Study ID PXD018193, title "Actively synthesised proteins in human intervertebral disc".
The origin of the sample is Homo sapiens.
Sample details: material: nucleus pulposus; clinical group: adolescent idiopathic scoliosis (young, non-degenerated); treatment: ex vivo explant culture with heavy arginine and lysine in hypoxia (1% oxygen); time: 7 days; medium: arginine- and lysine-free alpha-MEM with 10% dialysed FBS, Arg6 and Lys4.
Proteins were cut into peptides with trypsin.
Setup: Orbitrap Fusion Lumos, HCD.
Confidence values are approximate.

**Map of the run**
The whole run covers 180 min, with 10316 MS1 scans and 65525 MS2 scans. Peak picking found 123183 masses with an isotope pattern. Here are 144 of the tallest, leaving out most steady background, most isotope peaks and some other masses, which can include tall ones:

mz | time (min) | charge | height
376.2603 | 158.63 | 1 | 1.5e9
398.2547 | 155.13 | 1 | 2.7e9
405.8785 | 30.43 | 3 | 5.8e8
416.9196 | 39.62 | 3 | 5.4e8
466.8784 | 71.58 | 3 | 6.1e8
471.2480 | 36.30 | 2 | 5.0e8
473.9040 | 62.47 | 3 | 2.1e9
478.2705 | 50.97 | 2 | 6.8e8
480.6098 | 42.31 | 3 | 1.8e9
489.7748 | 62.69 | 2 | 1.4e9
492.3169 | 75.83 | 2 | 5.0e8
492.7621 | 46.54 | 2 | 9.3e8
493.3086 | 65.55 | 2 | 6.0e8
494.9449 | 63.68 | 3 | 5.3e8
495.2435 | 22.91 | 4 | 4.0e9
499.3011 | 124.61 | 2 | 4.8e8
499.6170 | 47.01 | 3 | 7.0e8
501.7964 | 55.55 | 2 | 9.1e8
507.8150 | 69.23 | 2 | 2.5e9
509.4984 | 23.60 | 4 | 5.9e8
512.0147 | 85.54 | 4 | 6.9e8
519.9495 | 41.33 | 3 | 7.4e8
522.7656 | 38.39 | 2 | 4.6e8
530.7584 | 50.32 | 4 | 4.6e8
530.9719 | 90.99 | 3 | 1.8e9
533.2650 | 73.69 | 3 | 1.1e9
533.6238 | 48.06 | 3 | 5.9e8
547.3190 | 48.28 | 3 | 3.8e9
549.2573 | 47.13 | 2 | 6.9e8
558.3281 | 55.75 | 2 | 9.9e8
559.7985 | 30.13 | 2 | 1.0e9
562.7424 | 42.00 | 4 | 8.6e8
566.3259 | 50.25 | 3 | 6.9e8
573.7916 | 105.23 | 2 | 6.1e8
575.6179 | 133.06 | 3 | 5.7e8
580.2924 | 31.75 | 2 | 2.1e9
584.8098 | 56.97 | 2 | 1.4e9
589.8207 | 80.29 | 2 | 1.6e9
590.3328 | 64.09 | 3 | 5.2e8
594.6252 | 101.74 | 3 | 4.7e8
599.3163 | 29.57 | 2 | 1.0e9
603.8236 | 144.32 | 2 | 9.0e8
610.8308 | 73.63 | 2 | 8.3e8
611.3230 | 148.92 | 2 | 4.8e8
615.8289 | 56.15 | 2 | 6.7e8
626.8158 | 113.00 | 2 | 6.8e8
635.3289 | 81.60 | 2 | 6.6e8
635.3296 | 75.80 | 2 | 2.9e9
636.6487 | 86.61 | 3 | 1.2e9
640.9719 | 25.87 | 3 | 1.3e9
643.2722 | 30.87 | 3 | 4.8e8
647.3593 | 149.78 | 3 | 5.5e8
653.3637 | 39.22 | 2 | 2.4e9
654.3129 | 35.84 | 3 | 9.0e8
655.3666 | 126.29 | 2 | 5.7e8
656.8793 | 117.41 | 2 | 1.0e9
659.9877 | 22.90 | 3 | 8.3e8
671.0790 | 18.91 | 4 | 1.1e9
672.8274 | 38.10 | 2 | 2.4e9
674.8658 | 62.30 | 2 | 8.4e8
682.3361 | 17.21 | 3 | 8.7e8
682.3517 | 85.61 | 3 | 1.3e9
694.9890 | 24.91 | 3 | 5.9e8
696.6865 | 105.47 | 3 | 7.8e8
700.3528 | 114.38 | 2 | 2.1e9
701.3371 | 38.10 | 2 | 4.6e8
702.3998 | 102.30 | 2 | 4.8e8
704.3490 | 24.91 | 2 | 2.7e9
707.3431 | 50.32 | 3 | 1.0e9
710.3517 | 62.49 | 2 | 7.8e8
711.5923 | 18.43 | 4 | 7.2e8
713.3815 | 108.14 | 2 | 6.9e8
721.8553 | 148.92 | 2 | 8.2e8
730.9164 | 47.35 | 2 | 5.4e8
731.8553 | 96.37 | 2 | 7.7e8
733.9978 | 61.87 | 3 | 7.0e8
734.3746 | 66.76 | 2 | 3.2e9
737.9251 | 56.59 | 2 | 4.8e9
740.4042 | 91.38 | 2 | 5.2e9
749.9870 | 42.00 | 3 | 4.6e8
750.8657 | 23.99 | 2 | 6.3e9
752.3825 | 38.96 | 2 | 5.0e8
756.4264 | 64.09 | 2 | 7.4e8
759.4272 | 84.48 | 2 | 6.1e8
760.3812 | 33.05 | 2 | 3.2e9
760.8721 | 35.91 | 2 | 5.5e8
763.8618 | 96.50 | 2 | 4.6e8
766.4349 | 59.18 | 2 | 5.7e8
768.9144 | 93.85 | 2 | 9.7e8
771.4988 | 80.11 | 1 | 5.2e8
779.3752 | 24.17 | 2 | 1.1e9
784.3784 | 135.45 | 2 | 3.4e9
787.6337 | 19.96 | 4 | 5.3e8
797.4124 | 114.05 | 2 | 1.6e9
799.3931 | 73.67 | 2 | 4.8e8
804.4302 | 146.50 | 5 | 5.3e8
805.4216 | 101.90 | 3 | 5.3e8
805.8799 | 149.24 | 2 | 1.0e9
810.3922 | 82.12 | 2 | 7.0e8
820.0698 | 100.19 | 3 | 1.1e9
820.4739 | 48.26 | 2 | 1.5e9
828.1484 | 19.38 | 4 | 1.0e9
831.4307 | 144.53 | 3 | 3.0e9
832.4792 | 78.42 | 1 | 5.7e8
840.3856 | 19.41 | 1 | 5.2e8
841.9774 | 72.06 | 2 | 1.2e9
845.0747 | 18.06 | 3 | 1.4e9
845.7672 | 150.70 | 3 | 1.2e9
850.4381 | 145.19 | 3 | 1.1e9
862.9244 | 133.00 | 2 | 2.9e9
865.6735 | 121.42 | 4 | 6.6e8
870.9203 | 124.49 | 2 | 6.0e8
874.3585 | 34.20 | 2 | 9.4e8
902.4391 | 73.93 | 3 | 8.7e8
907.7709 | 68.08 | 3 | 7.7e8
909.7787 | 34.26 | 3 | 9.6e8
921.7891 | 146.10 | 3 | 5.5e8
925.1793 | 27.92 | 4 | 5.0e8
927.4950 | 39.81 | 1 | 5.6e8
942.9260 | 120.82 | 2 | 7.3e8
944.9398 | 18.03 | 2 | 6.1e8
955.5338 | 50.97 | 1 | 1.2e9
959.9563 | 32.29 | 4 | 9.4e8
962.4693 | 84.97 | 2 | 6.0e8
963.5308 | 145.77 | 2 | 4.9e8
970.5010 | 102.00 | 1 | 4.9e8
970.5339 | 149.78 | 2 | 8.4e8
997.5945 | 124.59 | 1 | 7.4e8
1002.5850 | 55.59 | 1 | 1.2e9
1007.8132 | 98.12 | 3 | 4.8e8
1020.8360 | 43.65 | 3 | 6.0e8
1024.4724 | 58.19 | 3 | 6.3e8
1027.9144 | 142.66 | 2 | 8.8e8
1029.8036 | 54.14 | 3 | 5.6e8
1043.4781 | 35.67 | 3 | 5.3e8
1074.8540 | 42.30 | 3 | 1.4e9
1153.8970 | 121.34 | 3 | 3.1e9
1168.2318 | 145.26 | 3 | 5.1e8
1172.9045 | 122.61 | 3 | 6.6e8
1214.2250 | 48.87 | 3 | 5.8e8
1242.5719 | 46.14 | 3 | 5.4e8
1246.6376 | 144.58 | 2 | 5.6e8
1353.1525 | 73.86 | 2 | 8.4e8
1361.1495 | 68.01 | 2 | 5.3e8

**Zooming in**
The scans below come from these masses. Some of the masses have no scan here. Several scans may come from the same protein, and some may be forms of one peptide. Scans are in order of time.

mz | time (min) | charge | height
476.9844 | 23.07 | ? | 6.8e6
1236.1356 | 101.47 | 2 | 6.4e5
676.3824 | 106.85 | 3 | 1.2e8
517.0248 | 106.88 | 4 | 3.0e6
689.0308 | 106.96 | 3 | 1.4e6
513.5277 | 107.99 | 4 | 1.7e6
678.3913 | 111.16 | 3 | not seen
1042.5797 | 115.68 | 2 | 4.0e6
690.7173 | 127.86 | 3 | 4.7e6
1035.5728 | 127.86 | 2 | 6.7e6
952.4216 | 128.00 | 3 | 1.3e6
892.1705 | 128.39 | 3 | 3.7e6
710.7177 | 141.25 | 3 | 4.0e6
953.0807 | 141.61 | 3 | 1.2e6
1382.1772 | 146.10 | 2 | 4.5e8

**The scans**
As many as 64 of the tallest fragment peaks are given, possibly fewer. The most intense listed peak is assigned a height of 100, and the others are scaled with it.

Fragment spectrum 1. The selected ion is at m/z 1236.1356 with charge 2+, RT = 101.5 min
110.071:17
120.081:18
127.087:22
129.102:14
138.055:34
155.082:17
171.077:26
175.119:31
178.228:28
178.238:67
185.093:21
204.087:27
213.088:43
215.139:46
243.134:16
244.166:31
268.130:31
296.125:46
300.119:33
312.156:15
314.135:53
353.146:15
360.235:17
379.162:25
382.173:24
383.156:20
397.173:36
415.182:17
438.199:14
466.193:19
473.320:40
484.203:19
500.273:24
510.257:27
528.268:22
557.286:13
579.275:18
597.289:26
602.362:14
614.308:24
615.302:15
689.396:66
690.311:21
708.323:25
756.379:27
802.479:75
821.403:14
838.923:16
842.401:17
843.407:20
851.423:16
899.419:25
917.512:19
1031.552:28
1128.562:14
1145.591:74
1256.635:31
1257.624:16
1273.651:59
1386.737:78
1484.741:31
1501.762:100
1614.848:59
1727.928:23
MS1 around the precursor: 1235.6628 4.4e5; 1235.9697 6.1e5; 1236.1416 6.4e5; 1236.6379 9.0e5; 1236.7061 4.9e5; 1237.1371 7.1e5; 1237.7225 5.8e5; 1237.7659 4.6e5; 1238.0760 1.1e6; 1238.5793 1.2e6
Candidate: unidentified

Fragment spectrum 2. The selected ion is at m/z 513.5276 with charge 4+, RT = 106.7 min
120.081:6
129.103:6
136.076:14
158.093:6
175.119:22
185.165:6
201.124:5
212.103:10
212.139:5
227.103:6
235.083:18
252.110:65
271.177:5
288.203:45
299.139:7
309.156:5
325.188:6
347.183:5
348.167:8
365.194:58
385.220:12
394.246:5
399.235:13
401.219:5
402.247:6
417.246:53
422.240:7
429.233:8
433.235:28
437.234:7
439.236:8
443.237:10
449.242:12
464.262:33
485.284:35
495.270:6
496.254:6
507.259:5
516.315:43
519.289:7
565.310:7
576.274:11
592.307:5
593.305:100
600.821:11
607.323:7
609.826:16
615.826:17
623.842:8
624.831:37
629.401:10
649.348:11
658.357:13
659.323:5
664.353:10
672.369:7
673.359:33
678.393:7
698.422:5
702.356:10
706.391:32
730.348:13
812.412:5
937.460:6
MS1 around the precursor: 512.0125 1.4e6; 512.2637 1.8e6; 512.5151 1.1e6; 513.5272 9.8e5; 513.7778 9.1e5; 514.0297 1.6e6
Candidate: no reliable match

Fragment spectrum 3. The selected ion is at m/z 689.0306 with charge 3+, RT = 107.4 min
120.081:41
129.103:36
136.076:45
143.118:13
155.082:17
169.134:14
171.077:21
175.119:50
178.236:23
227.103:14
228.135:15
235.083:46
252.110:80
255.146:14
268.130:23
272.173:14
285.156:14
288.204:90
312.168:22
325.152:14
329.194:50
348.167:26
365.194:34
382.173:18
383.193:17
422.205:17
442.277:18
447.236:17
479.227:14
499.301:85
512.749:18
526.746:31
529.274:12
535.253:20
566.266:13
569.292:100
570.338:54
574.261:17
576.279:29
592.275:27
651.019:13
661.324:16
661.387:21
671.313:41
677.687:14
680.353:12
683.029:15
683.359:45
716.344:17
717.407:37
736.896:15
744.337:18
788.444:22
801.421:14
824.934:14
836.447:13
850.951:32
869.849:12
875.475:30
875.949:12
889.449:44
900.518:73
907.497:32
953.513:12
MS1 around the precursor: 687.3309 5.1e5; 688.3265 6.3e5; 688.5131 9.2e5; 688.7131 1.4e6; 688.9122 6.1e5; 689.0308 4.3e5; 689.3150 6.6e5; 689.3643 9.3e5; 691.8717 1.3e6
Candidate: NHLVEIPPNLPSSLVELR and a calcium ion in place of two protons (+37.947 Da), position not fixed by the fragments, very likely, 90%
Identified fragments:
mz,ion
175.119,y1
288.204,y2
900.518,y8
801.421,y14 2+
850.951,y15 2+
907.497,y16 2+
651.019,y17 3+
252.110,b2
365.194,b3
744.337,b6
526.746,b9 2+
824.934,b15 2+
889.449,b16 2+
235.083,b2-NH3
348.167,b3-NH3
447.236,b4-NH3
716.344,a6
683.029,p-H2O 3+
683.359,p-NH3 3+

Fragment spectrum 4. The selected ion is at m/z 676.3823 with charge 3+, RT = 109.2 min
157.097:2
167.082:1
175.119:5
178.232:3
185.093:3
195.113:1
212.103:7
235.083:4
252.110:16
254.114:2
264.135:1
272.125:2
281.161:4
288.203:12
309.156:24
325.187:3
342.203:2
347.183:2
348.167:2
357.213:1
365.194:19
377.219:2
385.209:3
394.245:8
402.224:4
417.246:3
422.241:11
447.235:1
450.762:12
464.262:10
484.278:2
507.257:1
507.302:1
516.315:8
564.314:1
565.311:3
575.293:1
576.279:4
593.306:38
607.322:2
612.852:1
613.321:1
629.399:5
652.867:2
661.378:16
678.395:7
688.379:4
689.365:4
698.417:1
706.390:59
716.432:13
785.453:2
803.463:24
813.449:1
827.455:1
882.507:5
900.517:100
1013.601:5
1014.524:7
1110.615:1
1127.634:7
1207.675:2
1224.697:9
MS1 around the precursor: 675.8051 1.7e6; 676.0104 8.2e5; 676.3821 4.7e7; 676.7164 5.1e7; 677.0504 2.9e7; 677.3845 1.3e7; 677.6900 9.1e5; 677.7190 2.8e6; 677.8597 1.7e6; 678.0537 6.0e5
Relative to scan 3, this peptide measures about 37.94 Da lighter. The peaks in common include that scan's b2, b3, y1, y2 and y8. Shifted by that mass: scan 3's b6 to 706.390.
Candidate: NHLVEIPPNLPSSLVELR, near certain, 99%
Identified fragments:
mz,ion
175.119,y1
288.203,y2
417.246,y3
516.315,y4
629.399,y5
716.432,y6
803.463,y7
900.517,y8
450.762,y8 2+
1013.601,y9
507.302,y9 2+
661.378,y12 2+
252.110,b2
365.194,b3
464.262,b4
593.306,b5
706.390,b6
402.224,b7 2+
564.314,b10 2+
698.417,y6-H2O
785.453,y7-H2O
882.507,y8-H2O
1207.675,y11-NH3
652.867,y12-NH3 2+
235.083,b2-NH3
347.183,b3-H2O
348.167,b3-NH3
447.235,b4-NH3
575.293,b5-H2O
576.279,b5-NH3
688.379,b6-H2O
689.365,b6-NH3
565.311,a5
678.395,a6
157.097,internal-PS-CO
167.082,internal-PS-H2O
185.093,internal-PS
195.113,internal-PP
212.103,internal-PN
254.114,internal-PSS-H2O
272.125,internal-PSS
309.156,internal-PPN
325.187,internal-PNL
342.203,internal-LVE
385.209,internal-LPSS
422.241,internal-IPPN
484.278,internal-PSSLV
613.321,internal-PSSLVE

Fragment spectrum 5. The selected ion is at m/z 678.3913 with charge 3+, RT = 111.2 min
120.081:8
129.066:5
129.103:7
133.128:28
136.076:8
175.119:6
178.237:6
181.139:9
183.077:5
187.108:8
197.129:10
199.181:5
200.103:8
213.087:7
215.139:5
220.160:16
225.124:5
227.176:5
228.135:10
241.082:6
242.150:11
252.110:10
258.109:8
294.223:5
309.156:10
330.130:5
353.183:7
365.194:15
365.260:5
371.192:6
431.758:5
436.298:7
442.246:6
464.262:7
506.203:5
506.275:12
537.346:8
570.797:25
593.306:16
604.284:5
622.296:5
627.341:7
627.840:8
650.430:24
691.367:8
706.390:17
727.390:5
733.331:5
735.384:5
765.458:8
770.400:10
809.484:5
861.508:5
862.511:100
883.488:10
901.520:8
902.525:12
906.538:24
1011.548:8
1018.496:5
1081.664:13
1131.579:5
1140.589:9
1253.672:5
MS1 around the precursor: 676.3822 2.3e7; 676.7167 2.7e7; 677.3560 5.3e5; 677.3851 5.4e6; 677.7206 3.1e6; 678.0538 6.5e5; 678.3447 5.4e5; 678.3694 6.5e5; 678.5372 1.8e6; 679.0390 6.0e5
Compared with scan 4, the neutral mass is about 6.03 Da heavier. Shared peaks include scan 4's b2, b3, b4, b5 and b6. Moved by the same mass: scan 4's y2 to 294.223, y7 to 809.484, y8 to 906.538.
Candidate: NHLVEIPPNLPSSLVELR[Label:13C(6)], near certain, 99%
Identified fragments:
mz,ion
181.139,y1
294.223,y2
809.484,y7
906.538,y8
252.110,b2
365.194,b3
464.262,b4
593.306,b5
706.390,b6
691.367,b13-NH3 2+

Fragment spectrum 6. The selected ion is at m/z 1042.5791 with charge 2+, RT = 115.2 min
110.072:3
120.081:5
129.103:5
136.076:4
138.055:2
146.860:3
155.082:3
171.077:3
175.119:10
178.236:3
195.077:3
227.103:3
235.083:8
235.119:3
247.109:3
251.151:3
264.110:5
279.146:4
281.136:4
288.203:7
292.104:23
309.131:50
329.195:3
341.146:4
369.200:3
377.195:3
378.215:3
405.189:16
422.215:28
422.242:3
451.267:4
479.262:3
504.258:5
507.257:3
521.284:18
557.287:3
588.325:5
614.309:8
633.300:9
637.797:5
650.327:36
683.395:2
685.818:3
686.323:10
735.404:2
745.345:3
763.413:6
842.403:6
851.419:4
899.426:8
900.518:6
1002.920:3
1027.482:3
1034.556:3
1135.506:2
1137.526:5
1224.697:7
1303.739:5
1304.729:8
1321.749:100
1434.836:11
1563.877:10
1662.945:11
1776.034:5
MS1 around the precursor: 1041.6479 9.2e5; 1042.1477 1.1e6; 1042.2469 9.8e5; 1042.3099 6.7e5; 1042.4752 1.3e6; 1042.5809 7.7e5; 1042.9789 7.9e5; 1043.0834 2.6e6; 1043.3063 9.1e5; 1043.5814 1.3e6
Candidate: NH[Carbamidomethyl]LVEIPPNLPSSLVELR, toss-up, 40%; [Carbamidomethyl]-NHLVEIPPNLPSSLVELR, long shot, 30%
Identified fragments (top candidate):
mz,ion
175.119,y1
288.203,y2
900.518,y8
1224.697,y11
1321.749,y12
1434.836,y13
1563.877,y14
1662.945,y15
1776.034,y16
309.131,b2
422.215,b3
521.284,b4
650.327,b5
763.413,b6
1303.739,y12-H2O
1304.729,y12-NH3
292.104,b2-NH3
405.189,b3-NH3
504.258,b4-NH3
633.300,b5-NH3
281.136,a2
422.242,internal-IPPN
110.072,imm(H)

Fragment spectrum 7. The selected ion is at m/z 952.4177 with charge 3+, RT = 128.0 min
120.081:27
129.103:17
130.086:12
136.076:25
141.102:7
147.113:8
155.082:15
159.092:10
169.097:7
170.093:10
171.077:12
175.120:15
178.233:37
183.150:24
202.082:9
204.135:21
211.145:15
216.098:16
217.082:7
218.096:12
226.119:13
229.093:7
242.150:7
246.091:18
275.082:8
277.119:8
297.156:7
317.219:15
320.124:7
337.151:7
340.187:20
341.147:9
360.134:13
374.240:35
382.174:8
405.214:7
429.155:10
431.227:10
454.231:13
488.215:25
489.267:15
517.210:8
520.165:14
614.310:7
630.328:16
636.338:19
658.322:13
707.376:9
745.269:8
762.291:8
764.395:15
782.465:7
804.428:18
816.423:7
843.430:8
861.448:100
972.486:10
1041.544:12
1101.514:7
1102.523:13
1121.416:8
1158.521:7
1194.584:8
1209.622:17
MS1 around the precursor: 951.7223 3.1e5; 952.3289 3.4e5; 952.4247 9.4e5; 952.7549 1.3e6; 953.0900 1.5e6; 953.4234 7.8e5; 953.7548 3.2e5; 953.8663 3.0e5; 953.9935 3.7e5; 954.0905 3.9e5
Candidate: NMNC[Carbamidomethyl]IEMGGNPLENSGFEPGAFD[Carbamidomethyl]GLK, likely, 65%
Identified fragments:
mz,ion
147.113,y1
317.219,y3
489.267,y4
636.338,y5
707.376,y6
764.395,y7
861.448,y8
431.227,y8 2+
1194.584,y11
246.091,b2
360.134,b3
520.165,b4
762.291,b6
1121.416,b10
129.103,y1-H2O
130.086,y1-NH3
843.430,y8-H2O
972.486,y9-H2O
745.269,b6-NH3
218.096,a2
226.119,internal-PGA
229.093,internal-GGN
340.187,internal-PLE
454.231,internal-NPLE
517.210,internal-NC[Carbamidomethyl]IE
120.081,imm(F)

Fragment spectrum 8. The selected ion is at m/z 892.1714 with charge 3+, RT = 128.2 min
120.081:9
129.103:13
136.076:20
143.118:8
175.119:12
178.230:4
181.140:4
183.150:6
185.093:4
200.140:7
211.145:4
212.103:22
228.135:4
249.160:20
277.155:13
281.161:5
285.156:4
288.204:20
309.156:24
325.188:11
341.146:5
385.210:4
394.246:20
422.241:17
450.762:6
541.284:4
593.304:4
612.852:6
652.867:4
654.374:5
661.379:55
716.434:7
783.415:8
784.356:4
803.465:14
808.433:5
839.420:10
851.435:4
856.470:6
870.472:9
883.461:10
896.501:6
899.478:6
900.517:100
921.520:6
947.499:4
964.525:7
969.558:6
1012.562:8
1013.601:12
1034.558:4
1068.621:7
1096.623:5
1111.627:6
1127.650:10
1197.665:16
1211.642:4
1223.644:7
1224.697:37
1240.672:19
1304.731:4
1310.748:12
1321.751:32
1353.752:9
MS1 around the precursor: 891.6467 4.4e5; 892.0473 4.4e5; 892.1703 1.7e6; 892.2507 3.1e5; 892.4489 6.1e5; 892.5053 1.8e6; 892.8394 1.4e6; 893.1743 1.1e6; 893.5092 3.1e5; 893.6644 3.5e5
Compared with scan 4, the neutral mass is about 647.37 Da heavier. Recurring here: scan 4's y1, y2, y6, y7, y8, y8 2+, y9 and y12 2+. Shifted by that mass: that scan's b2 to 899.478 (b7 here), b3 to 1012.562 (b8 here), b4 to 1111.627 (b9 here), b5 to 1240.672 (b10 here), b6 to 1353.752 (b11 here).
Candidate: LYISK[Carbamyl]NHLVEIPPNLPSSLVELR, very likely, 90%
Identified fragments:
mz,ion
175.119,y1
288.204,y2
716.434,y6
803.465,y7
900.517,y8
450.762,y8 2+
1013.601,y9
1127.650,y10
1224.697,y11
612.852,y11 2+
1321.751,y12
661.379,y12 2+
277.155,b2
899.478,b7
1012.562,b8
1111.627,b9
1240.672,b10
1353.752,b11
1304.731,y12-NH3
652.867,y12-NH3 2+
1223.644,b10-NH3
249.160,a2
183.150,internal-IP-CO
185.093,internal-PS
200.140,internal-NL-CO
211.145,internal-IP
212.103,internal-PN
228.135,internal-NL
309.156,internal-PPN
325.188,internal-PNL
385.210,internal-LPSS
422.241,internal-IPPN
136.076,imm(Y)

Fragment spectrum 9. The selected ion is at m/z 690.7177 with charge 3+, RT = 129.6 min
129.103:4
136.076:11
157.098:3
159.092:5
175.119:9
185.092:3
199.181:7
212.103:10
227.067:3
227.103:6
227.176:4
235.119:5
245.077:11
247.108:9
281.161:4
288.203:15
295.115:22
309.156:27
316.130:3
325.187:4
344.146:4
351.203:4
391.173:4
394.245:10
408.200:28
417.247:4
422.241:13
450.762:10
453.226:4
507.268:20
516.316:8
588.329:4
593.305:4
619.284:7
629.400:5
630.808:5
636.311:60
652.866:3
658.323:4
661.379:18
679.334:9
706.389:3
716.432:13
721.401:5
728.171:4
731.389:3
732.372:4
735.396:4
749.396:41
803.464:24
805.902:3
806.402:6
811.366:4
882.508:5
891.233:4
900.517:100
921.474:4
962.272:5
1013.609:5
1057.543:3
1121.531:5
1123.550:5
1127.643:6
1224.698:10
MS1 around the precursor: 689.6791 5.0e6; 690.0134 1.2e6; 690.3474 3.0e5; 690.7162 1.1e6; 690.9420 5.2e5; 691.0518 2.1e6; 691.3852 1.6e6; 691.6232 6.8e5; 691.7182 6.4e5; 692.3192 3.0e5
Against scan 4, this peptide measures about 43.01 Da heavier. Shared peaks include scan 4's y4, y5, y6, y7, y8, y8 2+, y9 and y12 2+. Moved by the same mass: scan 4's b2 to 295.115, b3 to 408.200, b4 to 507.268, b5 to 636.311, b6 to 749.396.
Candidate: [Carbamyl]-NHLVEIPPNLPSSLVELR, very likely, 90%
Identified fragments:
mz,ion
175.119,y1
288.203,y2
417.247,y3
516.316,y4
629.400,y5
716.432,y6
803.464,y7
900.517,y8
450.762,y8 2+
1013.609,y9
1127.643,y10
1224.698,y11
661.379,y12 2+
295.115,b2
408.200,b3
507.268,b4
636.311,b5
749.396,b6
1057.543,b9
882.508,y8-H2O
652.866,y12-NH3 2+
391.173,b3-NH3
619.284,b5-NH3
731.389,b6-H2O
732.372,b6-NH3
721.401,a6
157.098,internal-PS-CO
185.092,internal-PS
212.103,internal-PN
309.156,internal-PPN
325.187,internal-PNL
422.241,internal-IPPN

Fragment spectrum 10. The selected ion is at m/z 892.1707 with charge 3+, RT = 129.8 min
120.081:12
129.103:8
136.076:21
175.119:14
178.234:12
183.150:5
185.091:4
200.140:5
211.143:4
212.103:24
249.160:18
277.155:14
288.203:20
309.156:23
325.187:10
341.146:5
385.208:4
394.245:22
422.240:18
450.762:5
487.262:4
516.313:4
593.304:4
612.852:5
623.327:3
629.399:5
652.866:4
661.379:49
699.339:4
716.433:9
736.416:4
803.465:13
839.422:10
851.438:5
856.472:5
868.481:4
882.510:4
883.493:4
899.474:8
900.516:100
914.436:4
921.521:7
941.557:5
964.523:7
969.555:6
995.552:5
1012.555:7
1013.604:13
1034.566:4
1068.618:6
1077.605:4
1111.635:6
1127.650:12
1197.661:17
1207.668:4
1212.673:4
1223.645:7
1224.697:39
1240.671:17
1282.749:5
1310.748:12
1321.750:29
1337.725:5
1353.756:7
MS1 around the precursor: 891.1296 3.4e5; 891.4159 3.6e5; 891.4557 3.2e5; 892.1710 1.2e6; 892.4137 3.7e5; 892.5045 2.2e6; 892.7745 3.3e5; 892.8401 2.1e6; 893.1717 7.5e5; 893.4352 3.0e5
Same precursor as scan 8, but 2 min later. Recurring here: that scan's y8, y8 2+, y9, y10, y11, y11 2+, y12 and y12 2+.
Candidate: LYISK[Carbamyl]NHLVEIPPNLPSSLVELR, very likely, 90%
Identified fragments:
mz,ion
175.119,y1
288.203,y2
516.313,y4
629.399,y5
716.433,y6
803.465,y7
900.516,y8
450.762,y8 2+
1013.604,y9
1127.650,y10
1224.697,y11
612.852,y11 2+
1321.750,y12
661.379,y12 2+
277.155,b2
899.474,b7
1012.555,b8
1111.635,b9
1240.671,b10
1353.756,b11
882.510,y8-H2O
883.493,y8-NH3
1207.668,y11-NH3
652.866,y12-NH3 2+
1223.645,b10-NH3
249.160,a2
1212.673,a10
183.150,internal-IP-CO
185.091,internal-PS
211.143,internal-IP
212.103,internal-PN
309.156,internal-PPN
325.187,internal-PNL
385.208,internal-LPSS
422.240,internal-IPPN
136.076,imm(Y)

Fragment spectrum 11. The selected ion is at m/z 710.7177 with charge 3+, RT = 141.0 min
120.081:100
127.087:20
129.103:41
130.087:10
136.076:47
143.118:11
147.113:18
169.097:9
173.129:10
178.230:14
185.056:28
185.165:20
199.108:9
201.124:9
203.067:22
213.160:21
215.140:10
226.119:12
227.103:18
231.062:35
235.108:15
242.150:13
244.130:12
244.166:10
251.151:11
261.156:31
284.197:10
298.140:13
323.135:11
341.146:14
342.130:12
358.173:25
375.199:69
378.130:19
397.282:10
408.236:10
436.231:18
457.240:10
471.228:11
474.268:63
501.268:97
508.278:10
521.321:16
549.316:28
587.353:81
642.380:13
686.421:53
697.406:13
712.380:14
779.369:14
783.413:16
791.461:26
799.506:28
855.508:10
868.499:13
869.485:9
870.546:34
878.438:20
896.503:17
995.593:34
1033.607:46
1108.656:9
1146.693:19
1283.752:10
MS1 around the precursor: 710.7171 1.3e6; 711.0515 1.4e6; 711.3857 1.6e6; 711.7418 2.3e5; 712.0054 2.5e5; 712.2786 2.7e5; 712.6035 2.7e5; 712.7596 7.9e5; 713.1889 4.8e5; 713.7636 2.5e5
Candidate: DDFK[Carbamyl]GLQHLYALVLVNNK, very likely, 90%
Identified fragments:
mz,ion
147.113,y1
261.156,y2
375.199,y3
474.268,y4
587.353,y5
686.421,y6
799.506,y7
870.546,y8
1033.607,y9
1146.693,y10
1283.752,y11
642.380,y11 2+
791.461,y14 2+
231.062,b2
378.130,b3
129.103,y1-H2O
130.087,y1-NH3
244.130,y2-NH3
358.173,y3-NH3
457.240,y4-NH3
868.499,y15-NH3 2+
203.067,a2
185.165,internal-LV-CO
213.160,internal-LV
235.108,internal-YA
242.150,internal-LQ
251.151,internal-HL
284.197,internal-ALV
397.282,internal-ALVL
436.231,internal-GLQH
120.081,imm(F)
136.076,imm(Y)

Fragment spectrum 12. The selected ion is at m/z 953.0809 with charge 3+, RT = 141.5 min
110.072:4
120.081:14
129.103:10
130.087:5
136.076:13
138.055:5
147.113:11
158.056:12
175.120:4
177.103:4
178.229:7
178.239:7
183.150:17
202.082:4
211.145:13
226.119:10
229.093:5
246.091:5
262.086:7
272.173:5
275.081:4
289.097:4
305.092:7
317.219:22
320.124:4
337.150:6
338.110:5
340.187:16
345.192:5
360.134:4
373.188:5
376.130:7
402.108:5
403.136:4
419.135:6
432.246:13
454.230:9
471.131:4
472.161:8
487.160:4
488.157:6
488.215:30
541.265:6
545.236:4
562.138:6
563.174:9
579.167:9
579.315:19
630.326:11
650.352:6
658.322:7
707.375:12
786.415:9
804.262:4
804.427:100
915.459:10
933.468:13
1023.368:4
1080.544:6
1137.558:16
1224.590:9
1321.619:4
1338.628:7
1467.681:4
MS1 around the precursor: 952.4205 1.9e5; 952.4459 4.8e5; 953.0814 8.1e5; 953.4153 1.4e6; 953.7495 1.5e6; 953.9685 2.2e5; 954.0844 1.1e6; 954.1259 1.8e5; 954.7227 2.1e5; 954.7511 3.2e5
Candidate: [Carbamyl]-NM[Oxidation]NC[Carbamidomethyl]IEMGGNPLENSGFEPGAFDGLK, very likely, 85%
Identified fragments:
mz,ion
147.113,y1
317.219,y3
432.246,y4
579.315,y5
650.352,y6
707.375,y7
804.427,y8
933.468,y9
1080.544,y10
1137.558,y11
1224.590,y12
1338.628,y13
1467.681,y14
158.056,b1
305.092,b2
419.135,b3
579.167,b4
129.103,y1-H2O
130.087,y1-NH3
786.415,y8-H2O
915.459,y9-H2O
1321.619,y13-NH3
402.108,b3-NH3
562.138,b4-NH3
804.262,b6-NH3
183.150,internal-PL-CO
202.082,internal-NS
211.145,internal-PL
226.119,internal-PGA
229.093,internal-GGN
246.091,internal-MGG
262.086,internal-M[Oxidation]N
275.081,internal-NC[Carbamidomethyl]
320.124,internal-FDG
340.187,internal-PLE
360.134,internal-MGGN
373.188,internal-PGAF
454.230,internal-NPLE
488.215,internal-PGAFD
541.265,internal-PLENS
545.236,internal-PGAFDG
120.081,imm(F)

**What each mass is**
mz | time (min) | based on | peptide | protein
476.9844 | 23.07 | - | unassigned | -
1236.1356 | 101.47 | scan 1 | unassigned | -
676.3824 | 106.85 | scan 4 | NHLVEIPPNLPSSLVELR | BGN
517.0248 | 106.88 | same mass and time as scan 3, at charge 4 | NHLVEIPPNLPSSLVELR and a calcium ion in place of two protons (+37.947 Da), position not fixed by the fragments | BGN
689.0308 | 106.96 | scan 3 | NHLVEIPPNLPSSLVELR, carrying a calcium ion in place of two protons (+37.947 Da) at an undetermined site | BGN
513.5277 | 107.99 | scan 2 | unassigned | -
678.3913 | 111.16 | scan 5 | NHLVEIPPNLPSSLVELR[Label:13C(6)] | BGN
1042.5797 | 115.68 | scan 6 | NH[Carbamidomethyl]LVEIPPNLPSSLVELR (only a guess) | BGN, if the peptide is right
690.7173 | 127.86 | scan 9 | [Carbamyl]-NHLVEIPPNLPSSLVELR | BGN
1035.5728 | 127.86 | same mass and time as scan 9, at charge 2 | [Carbamyl]-NHLVEIPPNLPSSLVELR | BGN
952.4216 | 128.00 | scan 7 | NMNC[Carbamidomethyl]IEMGGNPLENSGFEPGAFD[Carbamidomethyl]GLK (uncertain) | BGN, if the peptide is right
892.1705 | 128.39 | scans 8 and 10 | LYISK[Carbamyl]NHLVEIPPNLPSSLVELR | BGN
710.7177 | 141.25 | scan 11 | DDFK[Carbamyl]GLQHLYALVLVNNK | BGN
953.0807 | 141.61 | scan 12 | [Carbamyl]-NM[Oxidation]NC[Carbamidomethyl]IEMGGNPLENSGFEPGAFDGLK | BGN
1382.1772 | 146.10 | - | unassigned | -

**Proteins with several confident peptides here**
- Scans 3, 4, 5, 8, 9, 10, 11 and 12: 4 peptides of Biglycan (BGN, P21810). These scans cover residues 108-125, 143-165 and 184-209 of its 368 residues. Scans 6 and 7 may belong here too.